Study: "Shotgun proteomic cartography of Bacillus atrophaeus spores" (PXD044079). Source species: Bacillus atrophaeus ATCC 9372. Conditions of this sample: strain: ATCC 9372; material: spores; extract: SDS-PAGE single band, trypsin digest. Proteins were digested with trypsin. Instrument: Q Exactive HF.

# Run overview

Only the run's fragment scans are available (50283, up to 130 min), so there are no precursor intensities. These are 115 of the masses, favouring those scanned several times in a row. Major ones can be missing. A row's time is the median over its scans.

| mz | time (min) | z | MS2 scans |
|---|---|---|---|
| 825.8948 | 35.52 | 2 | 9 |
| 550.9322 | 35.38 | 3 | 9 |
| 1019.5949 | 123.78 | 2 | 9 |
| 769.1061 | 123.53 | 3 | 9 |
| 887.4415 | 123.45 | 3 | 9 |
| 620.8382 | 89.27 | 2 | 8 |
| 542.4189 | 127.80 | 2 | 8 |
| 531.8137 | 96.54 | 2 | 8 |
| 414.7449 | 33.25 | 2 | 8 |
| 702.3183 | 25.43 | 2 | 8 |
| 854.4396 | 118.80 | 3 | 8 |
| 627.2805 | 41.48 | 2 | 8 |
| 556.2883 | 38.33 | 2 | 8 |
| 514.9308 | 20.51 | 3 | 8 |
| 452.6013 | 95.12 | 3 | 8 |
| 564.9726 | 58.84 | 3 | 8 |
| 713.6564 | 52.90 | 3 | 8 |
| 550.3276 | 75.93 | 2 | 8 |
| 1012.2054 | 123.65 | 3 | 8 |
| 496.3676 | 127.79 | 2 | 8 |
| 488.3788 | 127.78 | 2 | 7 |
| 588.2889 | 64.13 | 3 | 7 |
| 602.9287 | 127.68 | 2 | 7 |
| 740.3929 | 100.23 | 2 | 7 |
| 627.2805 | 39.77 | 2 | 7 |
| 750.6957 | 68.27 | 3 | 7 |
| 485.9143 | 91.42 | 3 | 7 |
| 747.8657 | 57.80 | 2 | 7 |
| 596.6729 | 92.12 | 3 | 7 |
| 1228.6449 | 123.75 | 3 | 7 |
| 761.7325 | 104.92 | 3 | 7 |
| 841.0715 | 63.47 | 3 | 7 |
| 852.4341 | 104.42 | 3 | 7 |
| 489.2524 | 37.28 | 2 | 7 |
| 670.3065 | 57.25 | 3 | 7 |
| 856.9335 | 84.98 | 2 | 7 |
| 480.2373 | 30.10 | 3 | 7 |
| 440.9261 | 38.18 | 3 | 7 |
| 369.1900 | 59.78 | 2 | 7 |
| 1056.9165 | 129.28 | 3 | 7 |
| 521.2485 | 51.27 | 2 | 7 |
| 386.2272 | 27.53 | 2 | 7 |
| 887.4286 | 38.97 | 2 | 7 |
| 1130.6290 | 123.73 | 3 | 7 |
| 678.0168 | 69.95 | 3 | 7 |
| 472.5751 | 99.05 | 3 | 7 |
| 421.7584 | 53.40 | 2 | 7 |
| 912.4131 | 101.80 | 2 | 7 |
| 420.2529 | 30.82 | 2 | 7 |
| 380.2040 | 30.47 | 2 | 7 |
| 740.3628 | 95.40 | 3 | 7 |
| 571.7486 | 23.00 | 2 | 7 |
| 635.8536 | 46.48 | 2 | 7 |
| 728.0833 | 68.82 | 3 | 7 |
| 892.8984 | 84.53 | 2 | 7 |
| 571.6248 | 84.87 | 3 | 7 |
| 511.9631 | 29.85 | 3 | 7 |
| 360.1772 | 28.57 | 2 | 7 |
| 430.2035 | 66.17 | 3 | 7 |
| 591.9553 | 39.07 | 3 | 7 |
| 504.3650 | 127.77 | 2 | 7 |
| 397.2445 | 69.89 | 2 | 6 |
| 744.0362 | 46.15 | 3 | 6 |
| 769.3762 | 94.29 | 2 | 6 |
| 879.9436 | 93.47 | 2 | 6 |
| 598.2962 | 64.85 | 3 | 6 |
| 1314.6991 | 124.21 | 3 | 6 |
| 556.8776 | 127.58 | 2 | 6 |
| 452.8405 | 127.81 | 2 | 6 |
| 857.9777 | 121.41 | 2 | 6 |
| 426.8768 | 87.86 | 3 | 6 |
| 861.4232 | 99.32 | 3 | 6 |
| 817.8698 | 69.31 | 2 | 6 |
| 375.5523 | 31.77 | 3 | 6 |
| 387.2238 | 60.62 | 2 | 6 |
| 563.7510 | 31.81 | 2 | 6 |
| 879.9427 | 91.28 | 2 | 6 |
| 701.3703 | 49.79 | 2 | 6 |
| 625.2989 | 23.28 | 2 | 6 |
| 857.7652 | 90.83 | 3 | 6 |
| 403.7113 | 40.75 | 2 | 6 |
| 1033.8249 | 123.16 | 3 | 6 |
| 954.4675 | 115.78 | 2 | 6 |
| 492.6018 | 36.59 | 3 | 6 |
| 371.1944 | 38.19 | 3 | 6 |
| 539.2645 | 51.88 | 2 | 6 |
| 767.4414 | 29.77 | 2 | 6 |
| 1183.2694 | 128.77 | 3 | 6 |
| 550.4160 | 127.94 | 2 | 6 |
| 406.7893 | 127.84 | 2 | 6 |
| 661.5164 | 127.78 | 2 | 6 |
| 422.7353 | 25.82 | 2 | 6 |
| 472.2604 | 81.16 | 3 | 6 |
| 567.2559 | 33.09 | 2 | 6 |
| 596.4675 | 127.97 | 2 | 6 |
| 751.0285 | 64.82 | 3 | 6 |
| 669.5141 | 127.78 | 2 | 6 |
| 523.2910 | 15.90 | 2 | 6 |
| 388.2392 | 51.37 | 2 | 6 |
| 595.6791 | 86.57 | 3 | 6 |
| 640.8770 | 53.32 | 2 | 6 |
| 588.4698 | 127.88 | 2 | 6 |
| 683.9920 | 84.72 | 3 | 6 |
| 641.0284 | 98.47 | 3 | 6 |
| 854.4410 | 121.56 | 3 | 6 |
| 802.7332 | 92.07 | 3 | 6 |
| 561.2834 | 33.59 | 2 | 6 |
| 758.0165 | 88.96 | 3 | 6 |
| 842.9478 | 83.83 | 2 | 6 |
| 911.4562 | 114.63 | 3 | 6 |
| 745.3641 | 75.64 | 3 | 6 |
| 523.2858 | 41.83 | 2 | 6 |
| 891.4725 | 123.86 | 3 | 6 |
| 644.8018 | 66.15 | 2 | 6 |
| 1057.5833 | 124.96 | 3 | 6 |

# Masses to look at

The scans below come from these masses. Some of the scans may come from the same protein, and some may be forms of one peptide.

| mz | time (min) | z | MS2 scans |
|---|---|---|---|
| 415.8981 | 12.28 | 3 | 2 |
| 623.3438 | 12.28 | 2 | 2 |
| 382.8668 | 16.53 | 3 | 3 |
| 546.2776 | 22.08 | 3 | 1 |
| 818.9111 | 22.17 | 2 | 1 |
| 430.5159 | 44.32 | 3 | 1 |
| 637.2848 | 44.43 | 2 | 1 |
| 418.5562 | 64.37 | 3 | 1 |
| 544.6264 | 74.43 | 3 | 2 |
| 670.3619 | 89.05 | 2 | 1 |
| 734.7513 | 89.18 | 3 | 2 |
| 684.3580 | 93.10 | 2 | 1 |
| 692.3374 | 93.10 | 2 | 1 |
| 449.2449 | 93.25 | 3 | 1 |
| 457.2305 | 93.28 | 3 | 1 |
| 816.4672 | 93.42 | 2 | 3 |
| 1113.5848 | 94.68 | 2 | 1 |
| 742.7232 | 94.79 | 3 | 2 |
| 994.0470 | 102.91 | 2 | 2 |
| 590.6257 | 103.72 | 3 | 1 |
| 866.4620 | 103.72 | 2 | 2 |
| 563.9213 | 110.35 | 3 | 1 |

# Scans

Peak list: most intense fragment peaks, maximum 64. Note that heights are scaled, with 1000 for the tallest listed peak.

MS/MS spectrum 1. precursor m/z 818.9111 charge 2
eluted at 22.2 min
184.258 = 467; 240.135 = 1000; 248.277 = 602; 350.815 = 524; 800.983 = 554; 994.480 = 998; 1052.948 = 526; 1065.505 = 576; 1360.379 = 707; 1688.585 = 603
Identified fragments:
- 994.480: y8
- 1065.505: y9
- 240.135: b2-H2O
Best candidate: KEKDAAVQSQEFEK
Confidence: 60%

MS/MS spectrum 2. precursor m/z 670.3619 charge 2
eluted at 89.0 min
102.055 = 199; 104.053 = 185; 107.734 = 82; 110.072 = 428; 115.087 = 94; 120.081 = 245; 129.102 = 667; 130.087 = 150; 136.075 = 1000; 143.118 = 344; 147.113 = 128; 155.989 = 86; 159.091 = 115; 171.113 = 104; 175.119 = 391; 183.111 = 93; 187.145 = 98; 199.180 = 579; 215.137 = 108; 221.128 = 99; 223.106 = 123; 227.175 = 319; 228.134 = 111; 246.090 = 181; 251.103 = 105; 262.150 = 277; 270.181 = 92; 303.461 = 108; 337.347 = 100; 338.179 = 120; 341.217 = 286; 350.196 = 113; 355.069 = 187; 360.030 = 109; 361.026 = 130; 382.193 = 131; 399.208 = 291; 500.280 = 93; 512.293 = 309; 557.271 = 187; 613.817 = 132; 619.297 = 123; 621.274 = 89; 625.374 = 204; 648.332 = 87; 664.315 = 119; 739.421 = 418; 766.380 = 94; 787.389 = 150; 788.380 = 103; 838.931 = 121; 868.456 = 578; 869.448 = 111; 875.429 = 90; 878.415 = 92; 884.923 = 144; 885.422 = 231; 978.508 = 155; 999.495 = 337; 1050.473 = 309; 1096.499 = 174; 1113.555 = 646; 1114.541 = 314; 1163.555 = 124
Identified fragments:
- 175.119: y1
- 262.150: y2
- 399.208: y3
- 512.293: y4
- 625.374: y5
- 739.421: y6
- 868.456: y7
- 999.495: y8
- 1113.555: y9
- 557.271: y9^2
- 613.817: y10^2
- 227.175: b2
- 341.217: b3
- 1096.499: y9-NH3
- 199.180: a2
- 228.134: internal-LN
- 246.090: internal-NM
- 338.179: internal-LHS
- 102.055: Imm-E
- 104.053: Imm-M
- 110.072: Imm-H
Best candidate: LLNMENLLHSR
Confidence: 99%

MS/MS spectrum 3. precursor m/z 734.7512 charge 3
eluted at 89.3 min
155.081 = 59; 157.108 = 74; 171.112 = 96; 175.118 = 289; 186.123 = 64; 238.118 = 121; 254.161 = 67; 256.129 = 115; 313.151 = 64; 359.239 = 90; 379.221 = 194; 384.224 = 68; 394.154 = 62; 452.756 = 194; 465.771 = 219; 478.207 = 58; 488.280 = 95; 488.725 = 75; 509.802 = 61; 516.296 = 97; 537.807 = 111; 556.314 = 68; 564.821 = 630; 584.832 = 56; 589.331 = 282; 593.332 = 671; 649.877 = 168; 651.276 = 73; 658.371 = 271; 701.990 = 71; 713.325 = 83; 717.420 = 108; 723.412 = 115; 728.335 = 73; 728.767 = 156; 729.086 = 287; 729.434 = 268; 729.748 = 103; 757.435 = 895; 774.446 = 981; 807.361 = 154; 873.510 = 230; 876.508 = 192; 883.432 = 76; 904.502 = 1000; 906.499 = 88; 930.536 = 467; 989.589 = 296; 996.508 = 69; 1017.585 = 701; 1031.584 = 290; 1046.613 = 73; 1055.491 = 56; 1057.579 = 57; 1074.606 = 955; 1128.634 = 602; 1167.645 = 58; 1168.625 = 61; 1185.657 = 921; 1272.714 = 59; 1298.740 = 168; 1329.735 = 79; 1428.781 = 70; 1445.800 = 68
Identified fragments:
- 175.118: y1
- 359.239: y3
- 488.280: y4
- 589.331: y5
- 717.420: y6
- 774.446: y7
- 873.510: y8
- 930.536: y9
- 465.771: y9^2
- 1031.584: y10
- 516.296: y10^2
- 1128.634: y11
- 564.821: y11^2
- 1185.657: y12
- 593.332: y12^2
- 1298.740: y13
- 649.877: y13^2
- 1445.800: y14
- 723.412: y14^2
- 254.161: b2
- 658.371: b6
- 757.435: b7
- 379.221: b7^2
- 904.502: b8
- 452.756: b8^2
- 1017.585: b9
- 1074.606: b10
- 537.807: b10^2
- 1272.714: b12
- 1329.735: b13
- 157.108: y1-H2O
- 556.314: y11-NH3^2
- 1167.645: y12-H2O
- 1168.625: y12-NH3
- 1057.579: b10-NH3
- 876.508: a8
- 989.589: a9
- 1046.613: a10
- 155.081: internal-GP
- 171.112: internal-IG
- 186.123: internal-GK
- 238.118: internal-GPT-H2O
- 256.129: internal-GPT
- 313.151: internal-GPTG
Best candidate: RPIGSFVFLGPTGVGKTELAR
Confidence: 99%

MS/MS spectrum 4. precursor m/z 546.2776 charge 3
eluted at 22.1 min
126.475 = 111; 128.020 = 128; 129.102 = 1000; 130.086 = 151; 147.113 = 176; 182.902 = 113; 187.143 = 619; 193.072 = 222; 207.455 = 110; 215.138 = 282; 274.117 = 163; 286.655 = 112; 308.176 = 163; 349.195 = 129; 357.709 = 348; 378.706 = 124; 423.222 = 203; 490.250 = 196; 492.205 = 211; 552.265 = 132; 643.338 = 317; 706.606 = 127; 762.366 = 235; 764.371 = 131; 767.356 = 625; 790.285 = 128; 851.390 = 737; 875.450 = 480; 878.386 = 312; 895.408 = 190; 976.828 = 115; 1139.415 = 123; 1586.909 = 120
Identified fragments:
- 147.113: y1
- 423.222: y3
- 552.265: y4
- 767.356: y6
- 895.408: y7
- 286.655: b5^2
- 643.338: b6
- 129.102: y1-H2O
- 130.086: y1-NH3
- 878.386: y7-NH3
- 492.205: internal-SQEF
Best candidate: KEKDAAVQSQEFEK
Confidence: 99%

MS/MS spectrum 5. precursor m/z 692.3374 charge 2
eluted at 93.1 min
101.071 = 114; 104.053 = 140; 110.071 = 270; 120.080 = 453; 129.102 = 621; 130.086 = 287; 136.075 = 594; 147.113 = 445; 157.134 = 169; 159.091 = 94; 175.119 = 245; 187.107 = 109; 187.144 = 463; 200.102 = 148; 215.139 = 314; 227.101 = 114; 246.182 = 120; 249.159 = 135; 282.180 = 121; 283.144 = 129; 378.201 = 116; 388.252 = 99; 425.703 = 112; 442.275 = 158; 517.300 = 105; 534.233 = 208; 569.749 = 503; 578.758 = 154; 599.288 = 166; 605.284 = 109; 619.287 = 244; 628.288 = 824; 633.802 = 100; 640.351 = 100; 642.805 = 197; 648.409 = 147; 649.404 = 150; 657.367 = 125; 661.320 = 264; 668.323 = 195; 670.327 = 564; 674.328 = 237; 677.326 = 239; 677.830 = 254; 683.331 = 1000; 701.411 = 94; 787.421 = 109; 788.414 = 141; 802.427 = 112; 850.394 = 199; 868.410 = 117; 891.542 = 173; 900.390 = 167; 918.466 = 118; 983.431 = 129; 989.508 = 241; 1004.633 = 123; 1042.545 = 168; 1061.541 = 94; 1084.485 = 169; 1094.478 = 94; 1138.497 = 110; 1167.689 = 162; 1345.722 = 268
Identified fragments:
- 147.113: y1
- 246.182: y2
- 388.252: y4
- 517.300: y5
- 868.410: y8
- 983.431: y9
- 1084.485: y10
- 599.288: y11^2
- 642.805: y12^2
- 187.107: b2
- 1138.497: b11
- 129.102: y1-H2O
- 130.086: y1-NH3
- 850.394: y8-H2O
- 425.703: y8-H2O^2
- 534.233: y10-NH3^2
- 633.802: y12-H2O^2
- 282.180: b3-H2O
- 683.331: parent-H2O^2
Best candidate: VSITDEAIEAAVK with a calcium ion in place of two protons (+37.947 Da) (unlocalised)
Confidence: 90%

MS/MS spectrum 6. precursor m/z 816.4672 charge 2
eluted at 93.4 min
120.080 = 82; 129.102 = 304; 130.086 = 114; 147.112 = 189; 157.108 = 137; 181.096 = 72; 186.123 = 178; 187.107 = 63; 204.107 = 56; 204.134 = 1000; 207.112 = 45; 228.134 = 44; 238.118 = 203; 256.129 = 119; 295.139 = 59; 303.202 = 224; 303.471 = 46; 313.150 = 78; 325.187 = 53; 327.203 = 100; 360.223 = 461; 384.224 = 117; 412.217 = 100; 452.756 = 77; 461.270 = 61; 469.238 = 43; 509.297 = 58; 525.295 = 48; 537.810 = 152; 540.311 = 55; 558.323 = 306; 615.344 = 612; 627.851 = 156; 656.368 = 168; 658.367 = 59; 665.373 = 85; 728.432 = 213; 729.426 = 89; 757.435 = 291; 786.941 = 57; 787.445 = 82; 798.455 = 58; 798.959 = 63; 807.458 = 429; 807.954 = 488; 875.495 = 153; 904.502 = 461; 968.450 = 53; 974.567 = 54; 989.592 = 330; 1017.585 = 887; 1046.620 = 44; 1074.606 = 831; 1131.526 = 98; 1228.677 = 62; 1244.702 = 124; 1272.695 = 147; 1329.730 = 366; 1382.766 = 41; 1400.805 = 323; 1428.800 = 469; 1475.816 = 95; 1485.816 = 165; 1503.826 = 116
Relative to scan 3, this peptide measures about 570.31 Da lighter. Shared peaks include that scan's b7, b8, b8^2, b9, b10, b10^2, b12 and b13. Shifted by that mass: scan 3's y6 to 147.112 (y1 here), y7 to 204.134 (y2 here), y8 to 303.202 (y3 here), y9 to 360.223 (y4 here), y10 to 461.270 (y5 here).
Identified fragments:
- 147.112: y1
- 204.134: y2
- 303.202: y3
- 360.223: y4
- 461.270: y5
- 558.323: y6
- 615.344: y7
- 728.432: y8
- 875.495: y9
- 974.567: y10
- 1475.816: y15
- 658.367: b6
- 757.435: b7
- 904.502: b8
- 452.756: b8^2
- 1017.585: b9
- 509.297: b9^2
- 1074.606: b10
- 537.810: b10^2
- 1272.695: b12
- 1329.730: b13
- 665.373: b13^2
- 1428.800: b14
- 1485.816: b15
- 129.102: y1-H2O
- 130.086: y1-NH3
- 186.123: y2-H2O
- 187.107: y2-NH3
- 540.311: y6-H2O
- 627.851: b12-H2O^2
- 656.368: b13-H2O^2
- 989.592: a9
- 1400.805: a14
- 807.458: parent-H2O^2
- 807.954: parent-NH3^2
- 238.118: internal-GPT-H2O
- 256.129: internal-GPT
- 313.150: internal-GPTG
- 412.217: internal-PTGVG
- 120.080: Imm-F
Best candidate: RPIGSFVFLGPTGVGK
Confidence: 99%

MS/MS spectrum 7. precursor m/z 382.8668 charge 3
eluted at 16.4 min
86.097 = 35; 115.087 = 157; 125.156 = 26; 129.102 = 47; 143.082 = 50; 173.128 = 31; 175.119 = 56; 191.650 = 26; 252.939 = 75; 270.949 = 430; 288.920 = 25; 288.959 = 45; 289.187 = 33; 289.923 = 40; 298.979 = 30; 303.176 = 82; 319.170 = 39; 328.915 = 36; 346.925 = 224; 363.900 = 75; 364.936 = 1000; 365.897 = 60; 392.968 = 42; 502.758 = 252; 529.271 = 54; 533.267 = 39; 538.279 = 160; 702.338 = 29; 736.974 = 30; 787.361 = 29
Identified fragments:
- 175.119: y1
- 303.176: y2
- 533.267: y4
- 502.758: y8^2
- 538.279: y9^2
- 143.082: b2
- 787.361: y6-NH3
- 529.271: y9-H2O^2
- 115.087: a2
- 86.097: Imm-L/I
Best candidate: AASLRDTEQR
Confidence: 99%

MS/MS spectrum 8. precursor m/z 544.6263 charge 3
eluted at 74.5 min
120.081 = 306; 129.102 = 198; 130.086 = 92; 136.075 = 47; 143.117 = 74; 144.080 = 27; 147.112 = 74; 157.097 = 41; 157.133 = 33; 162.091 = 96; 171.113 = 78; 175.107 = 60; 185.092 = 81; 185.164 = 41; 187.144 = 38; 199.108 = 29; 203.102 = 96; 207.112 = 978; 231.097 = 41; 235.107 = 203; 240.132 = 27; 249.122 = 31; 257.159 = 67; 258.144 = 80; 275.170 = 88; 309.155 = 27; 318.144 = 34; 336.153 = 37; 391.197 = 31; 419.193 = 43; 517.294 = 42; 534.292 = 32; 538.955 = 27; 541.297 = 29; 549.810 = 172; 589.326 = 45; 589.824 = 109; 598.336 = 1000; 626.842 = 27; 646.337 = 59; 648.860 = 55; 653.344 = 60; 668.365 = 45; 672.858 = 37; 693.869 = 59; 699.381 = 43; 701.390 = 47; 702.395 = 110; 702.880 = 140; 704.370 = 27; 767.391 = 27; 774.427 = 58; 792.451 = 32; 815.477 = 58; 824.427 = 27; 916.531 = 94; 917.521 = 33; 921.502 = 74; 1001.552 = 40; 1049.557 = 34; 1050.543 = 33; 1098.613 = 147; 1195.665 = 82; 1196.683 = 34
Identified fragments:
- 147.112: y1
- 275.170: y2
- 517.294: y4
- 646.337: y5
- 774.427: y6
- 1001.552: y8
- 1098.613: y9
- 549.810: y9^2
- 1195.665: y10
- 598.336: y10^2
- 648.860: y11^2
- 699.381: y12^2
- 235.107: b2
- 336.153: b3
- 129.102: y1-H2O
- 130.086: y1-NH3
- 257.159: y2-H2O
- 258.144: y2-NH3
- 541.297: y9-NH3^2
- 589.326: y10-H2O^2
- 589.824: y10-NH3^2
- 318.144: b3-H2O
- 419.193: b4-H2O
- 207.112: a2
- 538.955: parent-NH3^3
- 171.113: internal-TP-CO
- 175.107: internal-TT-CO
- 185.092: internal-TT-H2O
- 199.108: internal-TP
- 203.102: internal-TT
- 249.122: internal-FT
- 309.155: internal-PPN
- 120.081: Imm-F
Best candidate: SFTTPPNLKELEQK
Confidence: 99%

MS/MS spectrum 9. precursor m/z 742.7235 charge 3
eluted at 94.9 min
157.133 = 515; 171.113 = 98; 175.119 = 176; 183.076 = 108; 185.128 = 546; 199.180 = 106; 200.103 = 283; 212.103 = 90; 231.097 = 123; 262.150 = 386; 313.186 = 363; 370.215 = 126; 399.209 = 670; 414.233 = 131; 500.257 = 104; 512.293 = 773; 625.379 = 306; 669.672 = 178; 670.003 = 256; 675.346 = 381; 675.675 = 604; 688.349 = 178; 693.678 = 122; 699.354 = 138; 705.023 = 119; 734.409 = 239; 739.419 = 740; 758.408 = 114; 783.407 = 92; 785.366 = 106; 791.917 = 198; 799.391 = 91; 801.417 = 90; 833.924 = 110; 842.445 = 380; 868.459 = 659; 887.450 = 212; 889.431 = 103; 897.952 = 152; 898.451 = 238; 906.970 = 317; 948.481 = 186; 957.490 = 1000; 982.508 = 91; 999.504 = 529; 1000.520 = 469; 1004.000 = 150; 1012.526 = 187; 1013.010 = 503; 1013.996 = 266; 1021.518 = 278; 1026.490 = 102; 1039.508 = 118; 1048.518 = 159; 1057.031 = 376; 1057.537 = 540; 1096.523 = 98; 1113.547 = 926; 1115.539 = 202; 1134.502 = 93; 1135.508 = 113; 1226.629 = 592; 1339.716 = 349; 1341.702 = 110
Against scan 2, the neutral mass is about 886.44 Da heavier. The peaks in common include scan 2's y2, y3, y4, y5, y6, y7, y8 and y9. Shifted by that mass, divided by the ion's charge: scan 2's y10^2 to 1057.031 (y18^2 here).
Identified fragments:
- 175.119: y1
- 262.150: y2
- 399.209: y3
- 512.293: y4
- 625.379: y5
- 739.419: y6
- 370.215: y6^2
- 868.459: y7
- 999.504: y8
- 500.257: y8^2
- 1113.547: y9
- 1226.629: y10
- 1339.716: y11
- 734.409: y12^2
- 791.917: y13^2
- 842.445: y14^2
- 906.970: y15^2
- 957.490: y16^2
- 1021.518: y17^2
- 1057.031: y18^2
- 705.023: y18^3
- 185.128: b2
- 313.186: b3
- 414.233: b4
- 887.450: b8
- 1000.520: b9
- 1096.523: y9-NH3
- 783.407: y13-NH3^2
- 833.924: y14-NH3^2
- 897.952: y15-H2O^2
- 898.451: y15-NH3^2
- 948.481: y16-H2O^2
- 1013.010: y17-NH3^2
- 1048.518: y18-NH3^2
- 982.508: b9-H2O
- 157.133: a2
- 200.103: internal-AQ
- 231.097: internal-TE
- 1057.537: y18^2 13C
Best candidate: IAQTETDKLLNMENLLHSR
Confidence: 99%

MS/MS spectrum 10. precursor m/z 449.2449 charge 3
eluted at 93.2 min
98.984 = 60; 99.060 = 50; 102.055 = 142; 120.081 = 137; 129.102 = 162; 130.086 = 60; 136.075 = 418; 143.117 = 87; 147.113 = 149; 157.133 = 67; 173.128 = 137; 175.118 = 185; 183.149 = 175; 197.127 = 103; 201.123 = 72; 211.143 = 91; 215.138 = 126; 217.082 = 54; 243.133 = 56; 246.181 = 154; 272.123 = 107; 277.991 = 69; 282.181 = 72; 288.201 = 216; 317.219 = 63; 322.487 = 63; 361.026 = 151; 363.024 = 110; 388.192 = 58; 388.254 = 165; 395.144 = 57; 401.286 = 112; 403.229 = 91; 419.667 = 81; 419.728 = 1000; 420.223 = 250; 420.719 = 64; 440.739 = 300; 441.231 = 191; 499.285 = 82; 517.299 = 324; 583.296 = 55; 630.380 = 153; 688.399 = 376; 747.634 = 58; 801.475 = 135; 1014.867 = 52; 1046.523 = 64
Compared with scan 5, this peptide measures about 37.95 Da lighter. Shared peaks include scan 5's y1, y2, y4 and y5. Moved by the same mass: that scan's y10 to 1046.523.
Identified fragments:
- 147.113: y1
- 246.181: y2
- 317.219: y3
- 388.254: y4
- 517.299: y5
- 630.380: y6
- 1046.523: y10
- 129.102: y1-H2O
- 130.086: y1-NH3
- 499.285: y5-H2O
- 282.181: b3-H2O
- 102.055: Imm-E
Best candidate: VSITDEAIEAAVK
Confidence: 99%

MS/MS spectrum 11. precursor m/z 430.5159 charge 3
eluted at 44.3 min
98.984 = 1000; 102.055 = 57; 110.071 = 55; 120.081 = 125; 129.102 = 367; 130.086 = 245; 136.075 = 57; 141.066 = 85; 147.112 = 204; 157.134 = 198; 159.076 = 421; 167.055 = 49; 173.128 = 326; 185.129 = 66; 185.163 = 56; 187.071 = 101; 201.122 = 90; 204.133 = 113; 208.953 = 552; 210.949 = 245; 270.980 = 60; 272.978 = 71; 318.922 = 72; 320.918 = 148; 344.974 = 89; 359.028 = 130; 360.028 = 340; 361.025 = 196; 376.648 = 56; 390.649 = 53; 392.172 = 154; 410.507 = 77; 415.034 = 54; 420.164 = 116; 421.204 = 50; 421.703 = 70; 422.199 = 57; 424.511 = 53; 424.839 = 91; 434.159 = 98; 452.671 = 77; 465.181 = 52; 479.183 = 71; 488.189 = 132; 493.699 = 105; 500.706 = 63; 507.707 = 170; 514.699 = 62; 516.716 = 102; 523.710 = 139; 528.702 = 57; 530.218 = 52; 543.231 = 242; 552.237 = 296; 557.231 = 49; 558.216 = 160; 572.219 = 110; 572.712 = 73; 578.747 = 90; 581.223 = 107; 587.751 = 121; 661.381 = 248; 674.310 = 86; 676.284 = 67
Identified fragments:
- 147.112: y1
- 516.716: y8^2
- 552.237: y9^2
- 587.751: y10^2
- 392.172: y10^3
- 187.071: b2
- 129.102: y1-H2O
- 130.086: y1-NH3
- 507.707: y8-H2O^2
- 543.231: y9-H2O^2
- 578.747: y10-H2O^2
- 159.076: a2
- 424.511: parent-H2O^3
- 424.839: parent-NH3^3
- 102.055: Imm-E
- 120.081: Imm-F
Best candidate: DAAVQSQEFEK with a calcium ion in place of two protons (+37.947 Da); the site is not settled
Confidence: 35%

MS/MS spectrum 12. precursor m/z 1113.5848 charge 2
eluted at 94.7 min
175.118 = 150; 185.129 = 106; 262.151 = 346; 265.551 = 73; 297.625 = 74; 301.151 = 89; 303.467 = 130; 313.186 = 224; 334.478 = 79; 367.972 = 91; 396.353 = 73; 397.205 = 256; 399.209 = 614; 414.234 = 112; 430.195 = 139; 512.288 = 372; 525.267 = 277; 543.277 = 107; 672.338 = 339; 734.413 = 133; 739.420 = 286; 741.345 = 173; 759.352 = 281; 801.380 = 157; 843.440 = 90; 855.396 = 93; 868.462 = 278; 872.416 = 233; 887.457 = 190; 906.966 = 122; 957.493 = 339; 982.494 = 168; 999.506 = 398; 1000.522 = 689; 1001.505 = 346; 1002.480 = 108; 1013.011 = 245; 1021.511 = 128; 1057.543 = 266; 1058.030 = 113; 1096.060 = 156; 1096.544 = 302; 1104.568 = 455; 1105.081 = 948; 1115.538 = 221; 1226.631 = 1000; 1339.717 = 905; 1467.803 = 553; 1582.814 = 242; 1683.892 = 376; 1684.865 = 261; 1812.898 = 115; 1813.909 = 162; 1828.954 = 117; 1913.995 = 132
The same neutral mass as scan 9, at another charge and at about the same time. The peaks in common include scan 9's y7, y8, y10, y11, y12^2, y15^2, y16^2 and y17^2.
Identified fragments:
- 175.118: y1
- 262.151: y2
- 399.209: y3
- 512.288: y4
- 739.420: y6
- 868.462: y7
- 999.506: y8
- 1226.631: y10
- 1339.717: y11
- 1467.803: y12
- 734.413: y12^2
- 1582.814: y13
- 1683.892: y14
- 1812.898: y15
- 906.966: y15^2
- 1913.995: y16
- 957.493: y16^2
- 1021.511: y17^2
- 185.129: b2
- 313.186: b3
- 414.234: b4
- 543.277: b5
- 759.352: b7
- 887.457: b8
- 1000.522: b9
- 801.380: b14^2
- 982.494: y8-NH3
- 1013.011: y17-NH3^2
- 397.205: b4-NH3
- 525.267: b5-H2O
- 741.345: b7-H2O
- 1104.568: parent-H2O^2
- 1105.081: parent-NH3^2
- 301.151: internal-AQT
- 430.195: internal-AQTE
- 1813.909: y15 13C
Best candidate: IAQTETDKLLNMENLLHSR
Confidence: 99%

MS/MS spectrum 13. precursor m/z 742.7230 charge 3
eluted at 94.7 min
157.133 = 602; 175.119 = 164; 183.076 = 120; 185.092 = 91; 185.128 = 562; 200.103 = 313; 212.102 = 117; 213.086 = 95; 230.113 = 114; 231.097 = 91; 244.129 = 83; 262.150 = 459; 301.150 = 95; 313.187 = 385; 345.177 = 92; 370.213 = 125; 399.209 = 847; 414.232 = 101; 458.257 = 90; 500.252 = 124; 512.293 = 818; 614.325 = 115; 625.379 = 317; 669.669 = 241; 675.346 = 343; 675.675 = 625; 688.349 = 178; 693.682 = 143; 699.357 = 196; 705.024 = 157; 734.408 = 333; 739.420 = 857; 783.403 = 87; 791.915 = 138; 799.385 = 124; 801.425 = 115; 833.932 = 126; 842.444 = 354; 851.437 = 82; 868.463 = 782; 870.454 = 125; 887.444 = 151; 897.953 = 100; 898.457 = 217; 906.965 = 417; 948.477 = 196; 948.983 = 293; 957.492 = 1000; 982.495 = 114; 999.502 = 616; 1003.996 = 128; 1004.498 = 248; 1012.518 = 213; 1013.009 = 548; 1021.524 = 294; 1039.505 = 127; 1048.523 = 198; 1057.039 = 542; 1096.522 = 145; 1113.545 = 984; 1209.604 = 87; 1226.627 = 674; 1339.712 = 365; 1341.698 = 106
The same precursor as scan 9 and at about the same time. Recurring here: that scan's y12^2, y13^2, y14^2, y15^2, y16^2, y17^2, y18^2 and y18^3.
Identified fragments:
- 175.119: y1
- 262.150: y2
- 399.209: y3
- 512.293: y4
- 625.379: y5
- 739.420: y6
- 370.213: y6^2
- 868.463: y7
- 999.502: y8
- 500.252: y8^2
- 1113.545: y9
- 1226.627: y10
- 1339.712: y11
- 734.408: y12^2
- 791.915: y13^2
- 842.444: y14^2
- 906.965: y15^2
- 957.492: y16^2
- 1021.524: y17^2
- 1057.039: y18^2
- 705.024: y18^3
- 185.128: b2
- 313.187: b3
- 414.232: b4
- 887.444: b8
- 851.437: y7-NH3
- 1096.522: y9-NH3
- 1209.604: y10-NH3
- 783.403: y13-NH3^2
- 833.932: y14-NH3^2
- 897.953: y15-H2O^2
- 898.457: y15-NH3^2
- 948.477: y16-H2O^2
- 948.983: y16-NH3^2
- 1012.518: y17-H2O^2
- 1013.009: y17-NH3^2
- 1048.523: y18-NH3^2
- 157.133: a2
- 200.103: internal-AQ
- 212.102: internal-QT-H2O
- 213.086: internal-TE-H2O
- 230.113: internal-QT
- 231.097: internal-TE
- 244.129: internal-DK
- 301.150: internal-AQT
- 345.177: internal-TDK
- 458.257: internal-TDKL
Best candidate: IAQTETDKLLNMENLLHSR
Confidence: 99%

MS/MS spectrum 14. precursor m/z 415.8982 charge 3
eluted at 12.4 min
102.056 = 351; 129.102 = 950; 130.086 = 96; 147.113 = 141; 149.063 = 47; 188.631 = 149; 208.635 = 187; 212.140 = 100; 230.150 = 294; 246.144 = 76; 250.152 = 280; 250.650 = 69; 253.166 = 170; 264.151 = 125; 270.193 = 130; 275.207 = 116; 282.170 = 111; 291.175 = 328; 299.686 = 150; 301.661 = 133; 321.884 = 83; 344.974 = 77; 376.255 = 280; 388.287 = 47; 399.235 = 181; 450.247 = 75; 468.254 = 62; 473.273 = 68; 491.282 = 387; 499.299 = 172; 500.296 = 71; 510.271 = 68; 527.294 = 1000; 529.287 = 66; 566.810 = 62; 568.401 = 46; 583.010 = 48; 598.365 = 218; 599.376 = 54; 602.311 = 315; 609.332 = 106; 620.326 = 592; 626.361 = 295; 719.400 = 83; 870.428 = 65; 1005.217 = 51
Identified fragments:
- 147.113: y1
- 275.207: y2
- 376.255: y3
- 188.631: y3^2
- 491.282: y4
- 246.144: y4^2
- 620.326: y5
- 719.400: y6
- 270.193: b2
- 399.235: b3
- 527.294: b4
- 264.151: b4^2
- 626.361: b5
- 870.428: b7
- 129.102: y1-H2O
- 130.086: y1-NH3
- 473.273: y4-H2O
- 602.311: y5-H2O
- 301.661: y5-H2O^2
- 253.166: b2-NH3
- 510.271: b4-NH3
- 609.332: b5-NH3
- 499.299: a4
- 598.365: a5
- 212.140: internal-TK-H2O
- 230.150: internal-TK
- 102.056: Imm-E
Best candidate: LREQVEDTKK
Confidence: 99%

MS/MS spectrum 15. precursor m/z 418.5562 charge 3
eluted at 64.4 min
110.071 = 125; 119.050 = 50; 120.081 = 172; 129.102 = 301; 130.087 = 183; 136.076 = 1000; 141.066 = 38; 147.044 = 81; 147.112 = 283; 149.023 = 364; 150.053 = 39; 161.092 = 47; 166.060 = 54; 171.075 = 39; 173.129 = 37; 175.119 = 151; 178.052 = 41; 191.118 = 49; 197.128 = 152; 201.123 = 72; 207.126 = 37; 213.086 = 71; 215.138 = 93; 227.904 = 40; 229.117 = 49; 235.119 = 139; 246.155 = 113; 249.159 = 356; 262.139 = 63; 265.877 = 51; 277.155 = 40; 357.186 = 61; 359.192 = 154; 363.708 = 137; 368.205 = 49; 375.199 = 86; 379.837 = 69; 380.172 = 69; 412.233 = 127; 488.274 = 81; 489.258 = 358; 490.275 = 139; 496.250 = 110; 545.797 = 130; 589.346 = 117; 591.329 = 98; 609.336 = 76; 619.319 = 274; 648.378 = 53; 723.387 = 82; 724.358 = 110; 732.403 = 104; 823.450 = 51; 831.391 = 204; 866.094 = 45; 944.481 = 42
Identified fragments:
- 147.112: y1
- 262.139: y2
- 359.192: y3
- 489.258: y8^2
- 545.797: y9^2
- 277.155: b2
- 129.102: y1-H2O
- 130.087: y1-NH3
- 249.159: a2
- 120.081: Imm-F
- 136.076: Imm-Y
Best candidate: YISDRFLPDK
Confidence: 90%

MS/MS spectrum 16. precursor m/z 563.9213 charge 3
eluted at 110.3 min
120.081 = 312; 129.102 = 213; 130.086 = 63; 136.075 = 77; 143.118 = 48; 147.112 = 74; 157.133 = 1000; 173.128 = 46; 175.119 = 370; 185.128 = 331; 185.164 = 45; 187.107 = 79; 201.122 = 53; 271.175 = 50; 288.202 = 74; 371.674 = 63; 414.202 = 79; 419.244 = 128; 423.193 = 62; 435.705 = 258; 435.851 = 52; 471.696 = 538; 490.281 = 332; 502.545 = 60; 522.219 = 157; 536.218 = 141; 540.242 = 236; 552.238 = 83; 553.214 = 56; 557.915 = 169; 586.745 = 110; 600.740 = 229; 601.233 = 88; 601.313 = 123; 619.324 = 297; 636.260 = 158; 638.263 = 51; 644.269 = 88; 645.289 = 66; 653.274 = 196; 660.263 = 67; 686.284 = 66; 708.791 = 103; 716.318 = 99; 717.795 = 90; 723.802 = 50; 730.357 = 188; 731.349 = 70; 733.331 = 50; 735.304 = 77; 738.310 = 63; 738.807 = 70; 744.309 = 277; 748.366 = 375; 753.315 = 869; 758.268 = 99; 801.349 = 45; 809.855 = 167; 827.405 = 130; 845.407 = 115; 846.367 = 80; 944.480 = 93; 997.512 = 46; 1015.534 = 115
Identified fragments:
- 175.119: y1
- 288.202: y2
- 419.244: y3
- 490.281: y4
- 619.324: y5
- 748.366: y6
- 553.214: y9^2
- 653.274: y11^2
- 717.795: y12^2
- 753.315: y13^2
- 502.545: y13^3
- 809.855: y14^2
- 540.242: y14^3
- 185.128: b2
- 271.175: y2-NH3
- 601.313: y5-H2O
- 730.357: y6-H2O
- 644.269: y11-H2O^2
- 708.791: y12-H2O^2
- 744.309: y13-H2O^2
- 801.349: y14-NH3^2
- 157.133: a2
- 557.915: parent-H2O^3
- 173.128: internal-SI-CO
- 201.122: internal-SI
- 120.081: Imm-F
Best candidate: ALAESIFGDEEAMIR with a calcium ion in place of two protons (+37.947 Da) (unlocalised)
Confidence: 90%

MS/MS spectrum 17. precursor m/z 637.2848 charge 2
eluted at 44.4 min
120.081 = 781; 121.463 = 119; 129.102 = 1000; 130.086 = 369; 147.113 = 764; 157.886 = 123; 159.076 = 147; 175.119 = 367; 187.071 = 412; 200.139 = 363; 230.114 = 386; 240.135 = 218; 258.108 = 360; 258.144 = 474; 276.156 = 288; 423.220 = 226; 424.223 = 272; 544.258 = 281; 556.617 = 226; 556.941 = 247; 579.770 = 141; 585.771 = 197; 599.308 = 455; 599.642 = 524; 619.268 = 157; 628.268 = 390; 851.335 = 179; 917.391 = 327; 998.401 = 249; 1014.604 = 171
Identified fragments:
- 147.113: y1
- 276.156: y2
- 423.220: y3
- 917.391: y7
- 544.258: y9^2
- 579.770: y10^2
- 187.071: b2
- 258.108: b3
- 851.335: b8
- 998.401: b9
- 129.102: y1-H2O
- 130.086: y1-NH3
- 258.144: y2-H2O
- 159.076: a2
- 230.114: a3
- 120.081: Imm-F
Best candidate: DAAVQSQEFEK plus a sodium ion in place of a proton (+21.982 Da), site not determined
Confidence: 90%

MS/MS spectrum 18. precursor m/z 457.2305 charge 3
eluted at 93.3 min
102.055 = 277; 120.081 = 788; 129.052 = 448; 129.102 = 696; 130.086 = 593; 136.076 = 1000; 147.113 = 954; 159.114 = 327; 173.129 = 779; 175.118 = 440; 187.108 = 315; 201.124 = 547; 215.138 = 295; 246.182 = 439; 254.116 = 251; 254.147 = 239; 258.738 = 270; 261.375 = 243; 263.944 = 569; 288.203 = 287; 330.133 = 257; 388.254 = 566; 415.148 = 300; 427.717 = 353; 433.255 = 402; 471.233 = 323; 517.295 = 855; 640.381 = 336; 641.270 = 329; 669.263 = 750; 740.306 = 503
Relative to scan 10, the neutral mass is about 23.96 Da heavier. Recurring here: that scan's y1, y2, y4 and y5.
Identified fragments:
- 147.113: y1
- 246.182: y2
- 159.114: y3^2
- 388.254: y4
- 517.295: y5
- 427.717: y8^2
- 187.108: b2
- 669.263: b6
- 740.306: b7
- 129.102: y1-H2O
- 130.086: y1-NH3
- 641.270: a6
- 102.055: Imm-E
Best candidate: VSITDEAIEAAVK with an aluminium ion in place of three protons (+23.958 Da) (unlocalised)
Confidence: 90%

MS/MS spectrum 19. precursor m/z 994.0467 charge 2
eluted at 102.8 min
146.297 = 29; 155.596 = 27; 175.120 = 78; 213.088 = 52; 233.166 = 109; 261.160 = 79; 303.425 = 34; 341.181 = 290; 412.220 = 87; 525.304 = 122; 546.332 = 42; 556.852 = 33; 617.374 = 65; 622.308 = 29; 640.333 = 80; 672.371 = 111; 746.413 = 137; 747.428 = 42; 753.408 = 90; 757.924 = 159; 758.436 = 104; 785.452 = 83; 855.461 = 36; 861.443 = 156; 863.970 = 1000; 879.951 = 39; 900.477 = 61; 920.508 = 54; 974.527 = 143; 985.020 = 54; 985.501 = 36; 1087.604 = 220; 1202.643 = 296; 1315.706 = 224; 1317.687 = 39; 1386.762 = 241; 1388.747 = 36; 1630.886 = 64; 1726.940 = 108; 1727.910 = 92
Identified fragments:
- 175.120: y1
- 546.332: y5
- 617.374: y6
- 746.413: y7
- 861.443: y8
- 974.527: y9
- 1087.604: y10
- 1202.643: y11
- 1315.706: y12
- 1386.762: y13
- 757.924: y14^2
- 1726.940: y16
- 863.970: y16^2
- 920.508: y17^2
- 261.160: b2
- 672.371: b6
- 785.452: b7
- 900.477: b8
- 855.461: y16-NH3^2
- 233.166: a2
- 213.088: internal-PD
- 341.181: internal-PDK
- 412.220: internal-PDKA
- 525.304: internal-PDKAI
- 640.333: internal-PDKAID
Best candidate: FLPDKAIDLIDEAGSKVR
Confidence: 99%

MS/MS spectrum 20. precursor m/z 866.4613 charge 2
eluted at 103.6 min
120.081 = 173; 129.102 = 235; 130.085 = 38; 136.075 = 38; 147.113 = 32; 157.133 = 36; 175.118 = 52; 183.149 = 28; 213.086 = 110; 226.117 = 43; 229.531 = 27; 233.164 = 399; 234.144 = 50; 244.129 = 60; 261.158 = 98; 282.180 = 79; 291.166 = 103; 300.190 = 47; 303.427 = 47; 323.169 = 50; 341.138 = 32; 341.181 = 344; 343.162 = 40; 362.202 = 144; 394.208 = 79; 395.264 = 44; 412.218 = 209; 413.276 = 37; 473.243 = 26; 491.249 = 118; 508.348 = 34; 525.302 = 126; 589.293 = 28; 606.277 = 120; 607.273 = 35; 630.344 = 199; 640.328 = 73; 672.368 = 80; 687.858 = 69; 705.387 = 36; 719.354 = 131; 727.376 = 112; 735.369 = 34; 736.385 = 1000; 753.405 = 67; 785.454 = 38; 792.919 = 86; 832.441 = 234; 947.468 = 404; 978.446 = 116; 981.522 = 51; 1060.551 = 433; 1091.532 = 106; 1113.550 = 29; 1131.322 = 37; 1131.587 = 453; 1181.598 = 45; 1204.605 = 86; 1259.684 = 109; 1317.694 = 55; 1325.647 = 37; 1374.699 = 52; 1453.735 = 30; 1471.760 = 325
Compared with scan 19, this peptide measures about 255.17 Da lighter. The peaks in common include that scan's b2, b6 and b7. Shifted by that mass: that scan's y5 to 291.166 (y3 here), y6 to 362.202 (y4 here), y7 to 491.249 (y5 here), y8 to 606.277 (y6 here), y9 to 719.354 (y7 here).
Identified fragments:
- 147.113: y1
- 234.144: y2
- 291.166: y3
- 362.202: y4
- 491.249: y5
- 606.277: y6
- 719.354: y7
- 832.441: y8
- 947.468: y9
- 1060.551: y10
- 1131.587: y11
- 1259.684: y12
- 630.344: y12^2
- 1374.699: y13
- 687.858: y13^2
- 1471.760: y14
- 736.385: y14^2
- 792.919: y15^2
- 261.158: b2
- 473.243: b4
- 672.368: b6
- 785.454: b7
- 129.102: y1-H2O
- 130.085: y1-NH3
- 1453.735: y14-H2O
- 727.376: y14-H2O^2
- 233.164: a2
- 213.086: internal-PD
- 244.129: internal-DK
- 341.181: internal-PDK
- 412.218: internal-PDKA
- 525.302: internal-PDKAI
- 640.328: internal-PDKAID
- 120.081: Imm-F
Best candidate: FLPDKAIDLIDEAGSK
Confidence: 99%

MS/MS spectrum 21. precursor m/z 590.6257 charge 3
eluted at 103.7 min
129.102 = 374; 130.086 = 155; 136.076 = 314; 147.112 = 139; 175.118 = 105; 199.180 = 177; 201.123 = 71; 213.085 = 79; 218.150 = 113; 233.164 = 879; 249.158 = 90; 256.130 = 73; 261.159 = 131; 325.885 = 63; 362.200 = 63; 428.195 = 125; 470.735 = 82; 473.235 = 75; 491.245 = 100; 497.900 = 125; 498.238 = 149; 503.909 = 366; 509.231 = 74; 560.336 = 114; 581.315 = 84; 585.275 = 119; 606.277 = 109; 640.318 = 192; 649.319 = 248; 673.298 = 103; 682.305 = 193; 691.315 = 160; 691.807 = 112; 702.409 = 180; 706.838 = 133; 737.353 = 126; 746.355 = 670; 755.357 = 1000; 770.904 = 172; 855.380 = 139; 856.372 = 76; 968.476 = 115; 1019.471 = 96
Compared with scan 20, the neutral mass is about 37.95 Da heavier. Shared peaks include scan 20's b2, b4, y1, y4, y5 and y6. Shifted by that mass, divided by the ion's charge: scan 20's y12^2 to 649.319, y13^2 to 706.838, y14^2 to 755.357.
Identified fragments:
- 147.112: y1
- 362.200: y4
- 491.245: y5
- 606.277: y6
- 585.275: y11^2
- 649.319: y12^2
- 706.838: y13^2
- 755.357: y14^2
- 503.909: y14^3
- 261.159: b2
- 473.235: b4
- 640.318: b11^2
- 129.102: y1-H2O
- 130.086: y1-NH3
- 746.355: y14-H2O^2
- 233.164: a2
- 213.085: internal-PD
Best candidate: FLPDKAIDLIDEAGSK with a calcium ion in place of two protons (+37.947 Da); the site is not settled
Confidence: 90%

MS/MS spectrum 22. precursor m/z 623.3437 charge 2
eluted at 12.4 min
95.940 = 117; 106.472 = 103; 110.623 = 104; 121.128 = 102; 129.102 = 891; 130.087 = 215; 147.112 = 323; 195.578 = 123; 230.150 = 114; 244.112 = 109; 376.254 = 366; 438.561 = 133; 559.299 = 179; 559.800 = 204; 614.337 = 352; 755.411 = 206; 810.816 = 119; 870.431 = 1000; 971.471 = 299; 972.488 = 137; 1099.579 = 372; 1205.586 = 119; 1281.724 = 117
The same neutral mass as scan 14, at another charge and at about the same time. Shared peaks include scan 14's b7, y1 and y3.
Identified fragments:
- 147.112: y1
- 376.254: y3
- 755.411: b6
- 870.431: b7
- 971.471: b8
- 1099.579: b9
- 129.102: y1-H2O
- 130.087: y1-NH3
- 614.337: parent-H2O^2
- 230.150: internal-TK
Best candidate: LREQVEDTKK
Confidence: 90%

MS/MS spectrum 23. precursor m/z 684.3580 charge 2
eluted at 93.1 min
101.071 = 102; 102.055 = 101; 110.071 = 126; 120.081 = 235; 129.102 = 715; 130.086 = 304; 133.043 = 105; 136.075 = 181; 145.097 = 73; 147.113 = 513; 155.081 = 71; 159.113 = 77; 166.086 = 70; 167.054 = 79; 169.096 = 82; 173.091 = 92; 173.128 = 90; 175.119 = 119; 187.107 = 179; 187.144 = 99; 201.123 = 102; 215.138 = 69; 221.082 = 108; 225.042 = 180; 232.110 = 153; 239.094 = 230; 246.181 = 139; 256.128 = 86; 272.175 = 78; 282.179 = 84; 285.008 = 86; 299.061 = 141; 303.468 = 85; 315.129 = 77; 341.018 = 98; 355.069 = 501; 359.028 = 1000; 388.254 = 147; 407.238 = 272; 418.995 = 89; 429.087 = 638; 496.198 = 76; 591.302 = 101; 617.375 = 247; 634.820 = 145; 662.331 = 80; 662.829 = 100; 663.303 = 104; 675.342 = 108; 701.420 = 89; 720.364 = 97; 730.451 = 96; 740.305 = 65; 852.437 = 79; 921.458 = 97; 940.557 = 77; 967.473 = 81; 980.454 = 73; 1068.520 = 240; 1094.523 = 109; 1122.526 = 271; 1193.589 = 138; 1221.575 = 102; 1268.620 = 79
Against scan 10, the neutral mass is about 21.99 Da heavier. Recurring here: that scan's y1, y2 and y4. Moved by the same mass: scan 10's y10 to 1068.520.
Identified fragments:
- 147.113: y1
- 246.181: y2
- 388.254: y4
- 701.420: y7
- 852.437: y8
- 967.473: y9
- 1068.520: y10
- 591.302: y11^2
- 1268.620: y12
- 634.820: y12^2
- 187.107: b2
- 980.454: b9
- 1122.526: b11
- 129.102: y1-H2O
- 130.086: y1-NH3
- 169.096: b2-H2O
- 282.179: b3-H2O
- 159.113: a2
- 675.342: parent-H2O^2
- 102.055: Imm-E
Best candidate: VSITDEAIEAAVK, carrying a sodium ion in place of a proton (+21.982 Da) at an undetermined site
Confidence: 90%

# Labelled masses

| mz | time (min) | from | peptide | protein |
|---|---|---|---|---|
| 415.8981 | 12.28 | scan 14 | LREQVEDTKK | ClpC (A0ABN3ZFB9) |
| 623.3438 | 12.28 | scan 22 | LREQVEDTKK | ClpC (A0ABN3ZFB9) |
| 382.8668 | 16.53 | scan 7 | AASLRDTEQR | ClpC (A0ABN3ZFB9) |
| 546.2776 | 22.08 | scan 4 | KEKDAAVQSQEFEK | ClpC (A0ABN3ZFB9) |
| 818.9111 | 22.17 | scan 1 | KEKDAAVQSQEFEK (uncertain) | ClpC (A0ABN3ZFB9), if the peptide is right |
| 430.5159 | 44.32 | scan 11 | DAAVQSQEFEK with a calcium ion in place of two protons (+37.947 Da) (unlocalised) (only a guess) | ClpC (A0ABN3ZFB9), if the peptide is right |
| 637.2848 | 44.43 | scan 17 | DAAVQSQEFEK with a sodium ion in place of a proton (+21.982 Da) (unlocalised) | ClpC (A0ABN3ZFB9) |
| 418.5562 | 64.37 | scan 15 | YISDRFLPDK | ClpC (A0ABN3ZFB9) |
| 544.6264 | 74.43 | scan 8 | SFTTPPNLKELEQK | ClpC (A0ABN3ZFB9) |
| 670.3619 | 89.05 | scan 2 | LLNMENLLHSR | ClpC (A0ABN3ZFB9) |
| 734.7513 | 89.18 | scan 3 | RPIGSFVFLGPTGVGKTELAR | ClpC (A0ABN3ZFB9) |
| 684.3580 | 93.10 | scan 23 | VSITDEAIEAAVK + a sodium ion in place of a proton (+21.982 Da) (site open) | ClpC (A0ABN3ZFB9) |
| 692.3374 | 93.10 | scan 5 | VSITDEAIEAAVK with a calcium ion in place of two protons (+37.947 Da); the site is not settled | ClpC (A0ABN3ZFB9) |
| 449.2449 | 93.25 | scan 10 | VSITDEAIEAAVK | ClpC (A0ABN3ZFB9) |
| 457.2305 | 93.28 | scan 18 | VSITDEAIEAAVK with an aluminium ion in place of three protons (+23.958 Da) (unlocalised) | ClpC (A0ABN3ZFB9) |
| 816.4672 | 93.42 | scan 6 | RPIGSFVFLGPTGVGK | ClpC (A0ABN3ZFB9) |
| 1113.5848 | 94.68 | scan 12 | IAQTETDKLLNMENLLHSR | ClpC (A0ABN3ZFB9) |
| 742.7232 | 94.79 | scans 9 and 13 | IAQTETDKLLNMENLLHSR | ClpC (A0ABN3ZFB9) |
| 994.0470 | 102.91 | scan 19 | FLPDKAIDLIDEAGSKVR | ClpC (A0ABN3ZFB9) |
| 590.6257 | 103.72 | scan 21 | FLPDKAIDLIDEAGSK, carrying a calcium ion in place of two protons (+37.947 Da) at an undetermined site | ClpC (A0ABN3ZFB9) |
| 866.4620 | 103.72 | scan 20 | FLPDKAIDLIDEAGSK | ClpC (A0ABN3ZFB9) |
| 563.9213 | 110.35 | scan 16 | ALAESIFGDEEAMIR plus a calcium ion in place of two protons (+37.947 Da), site not determined | ClpC (A0ABN3ZFB9) |

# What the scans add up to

- Scans 2, 3, 4, 5, 6, 7, 8, 9, 10, 12, 13, 14, 15, 16, 17, 18, 19, 20, 21, 22 and 23: 14 peptides of ClpC (BATR1942_19040, A0ABN3ZFB9). These scans cover residues 364-376, 381-403, 406-419, 425-458, 491-509 and 536-571 of its 812 residues. Scans 1 and 11 may belong here too.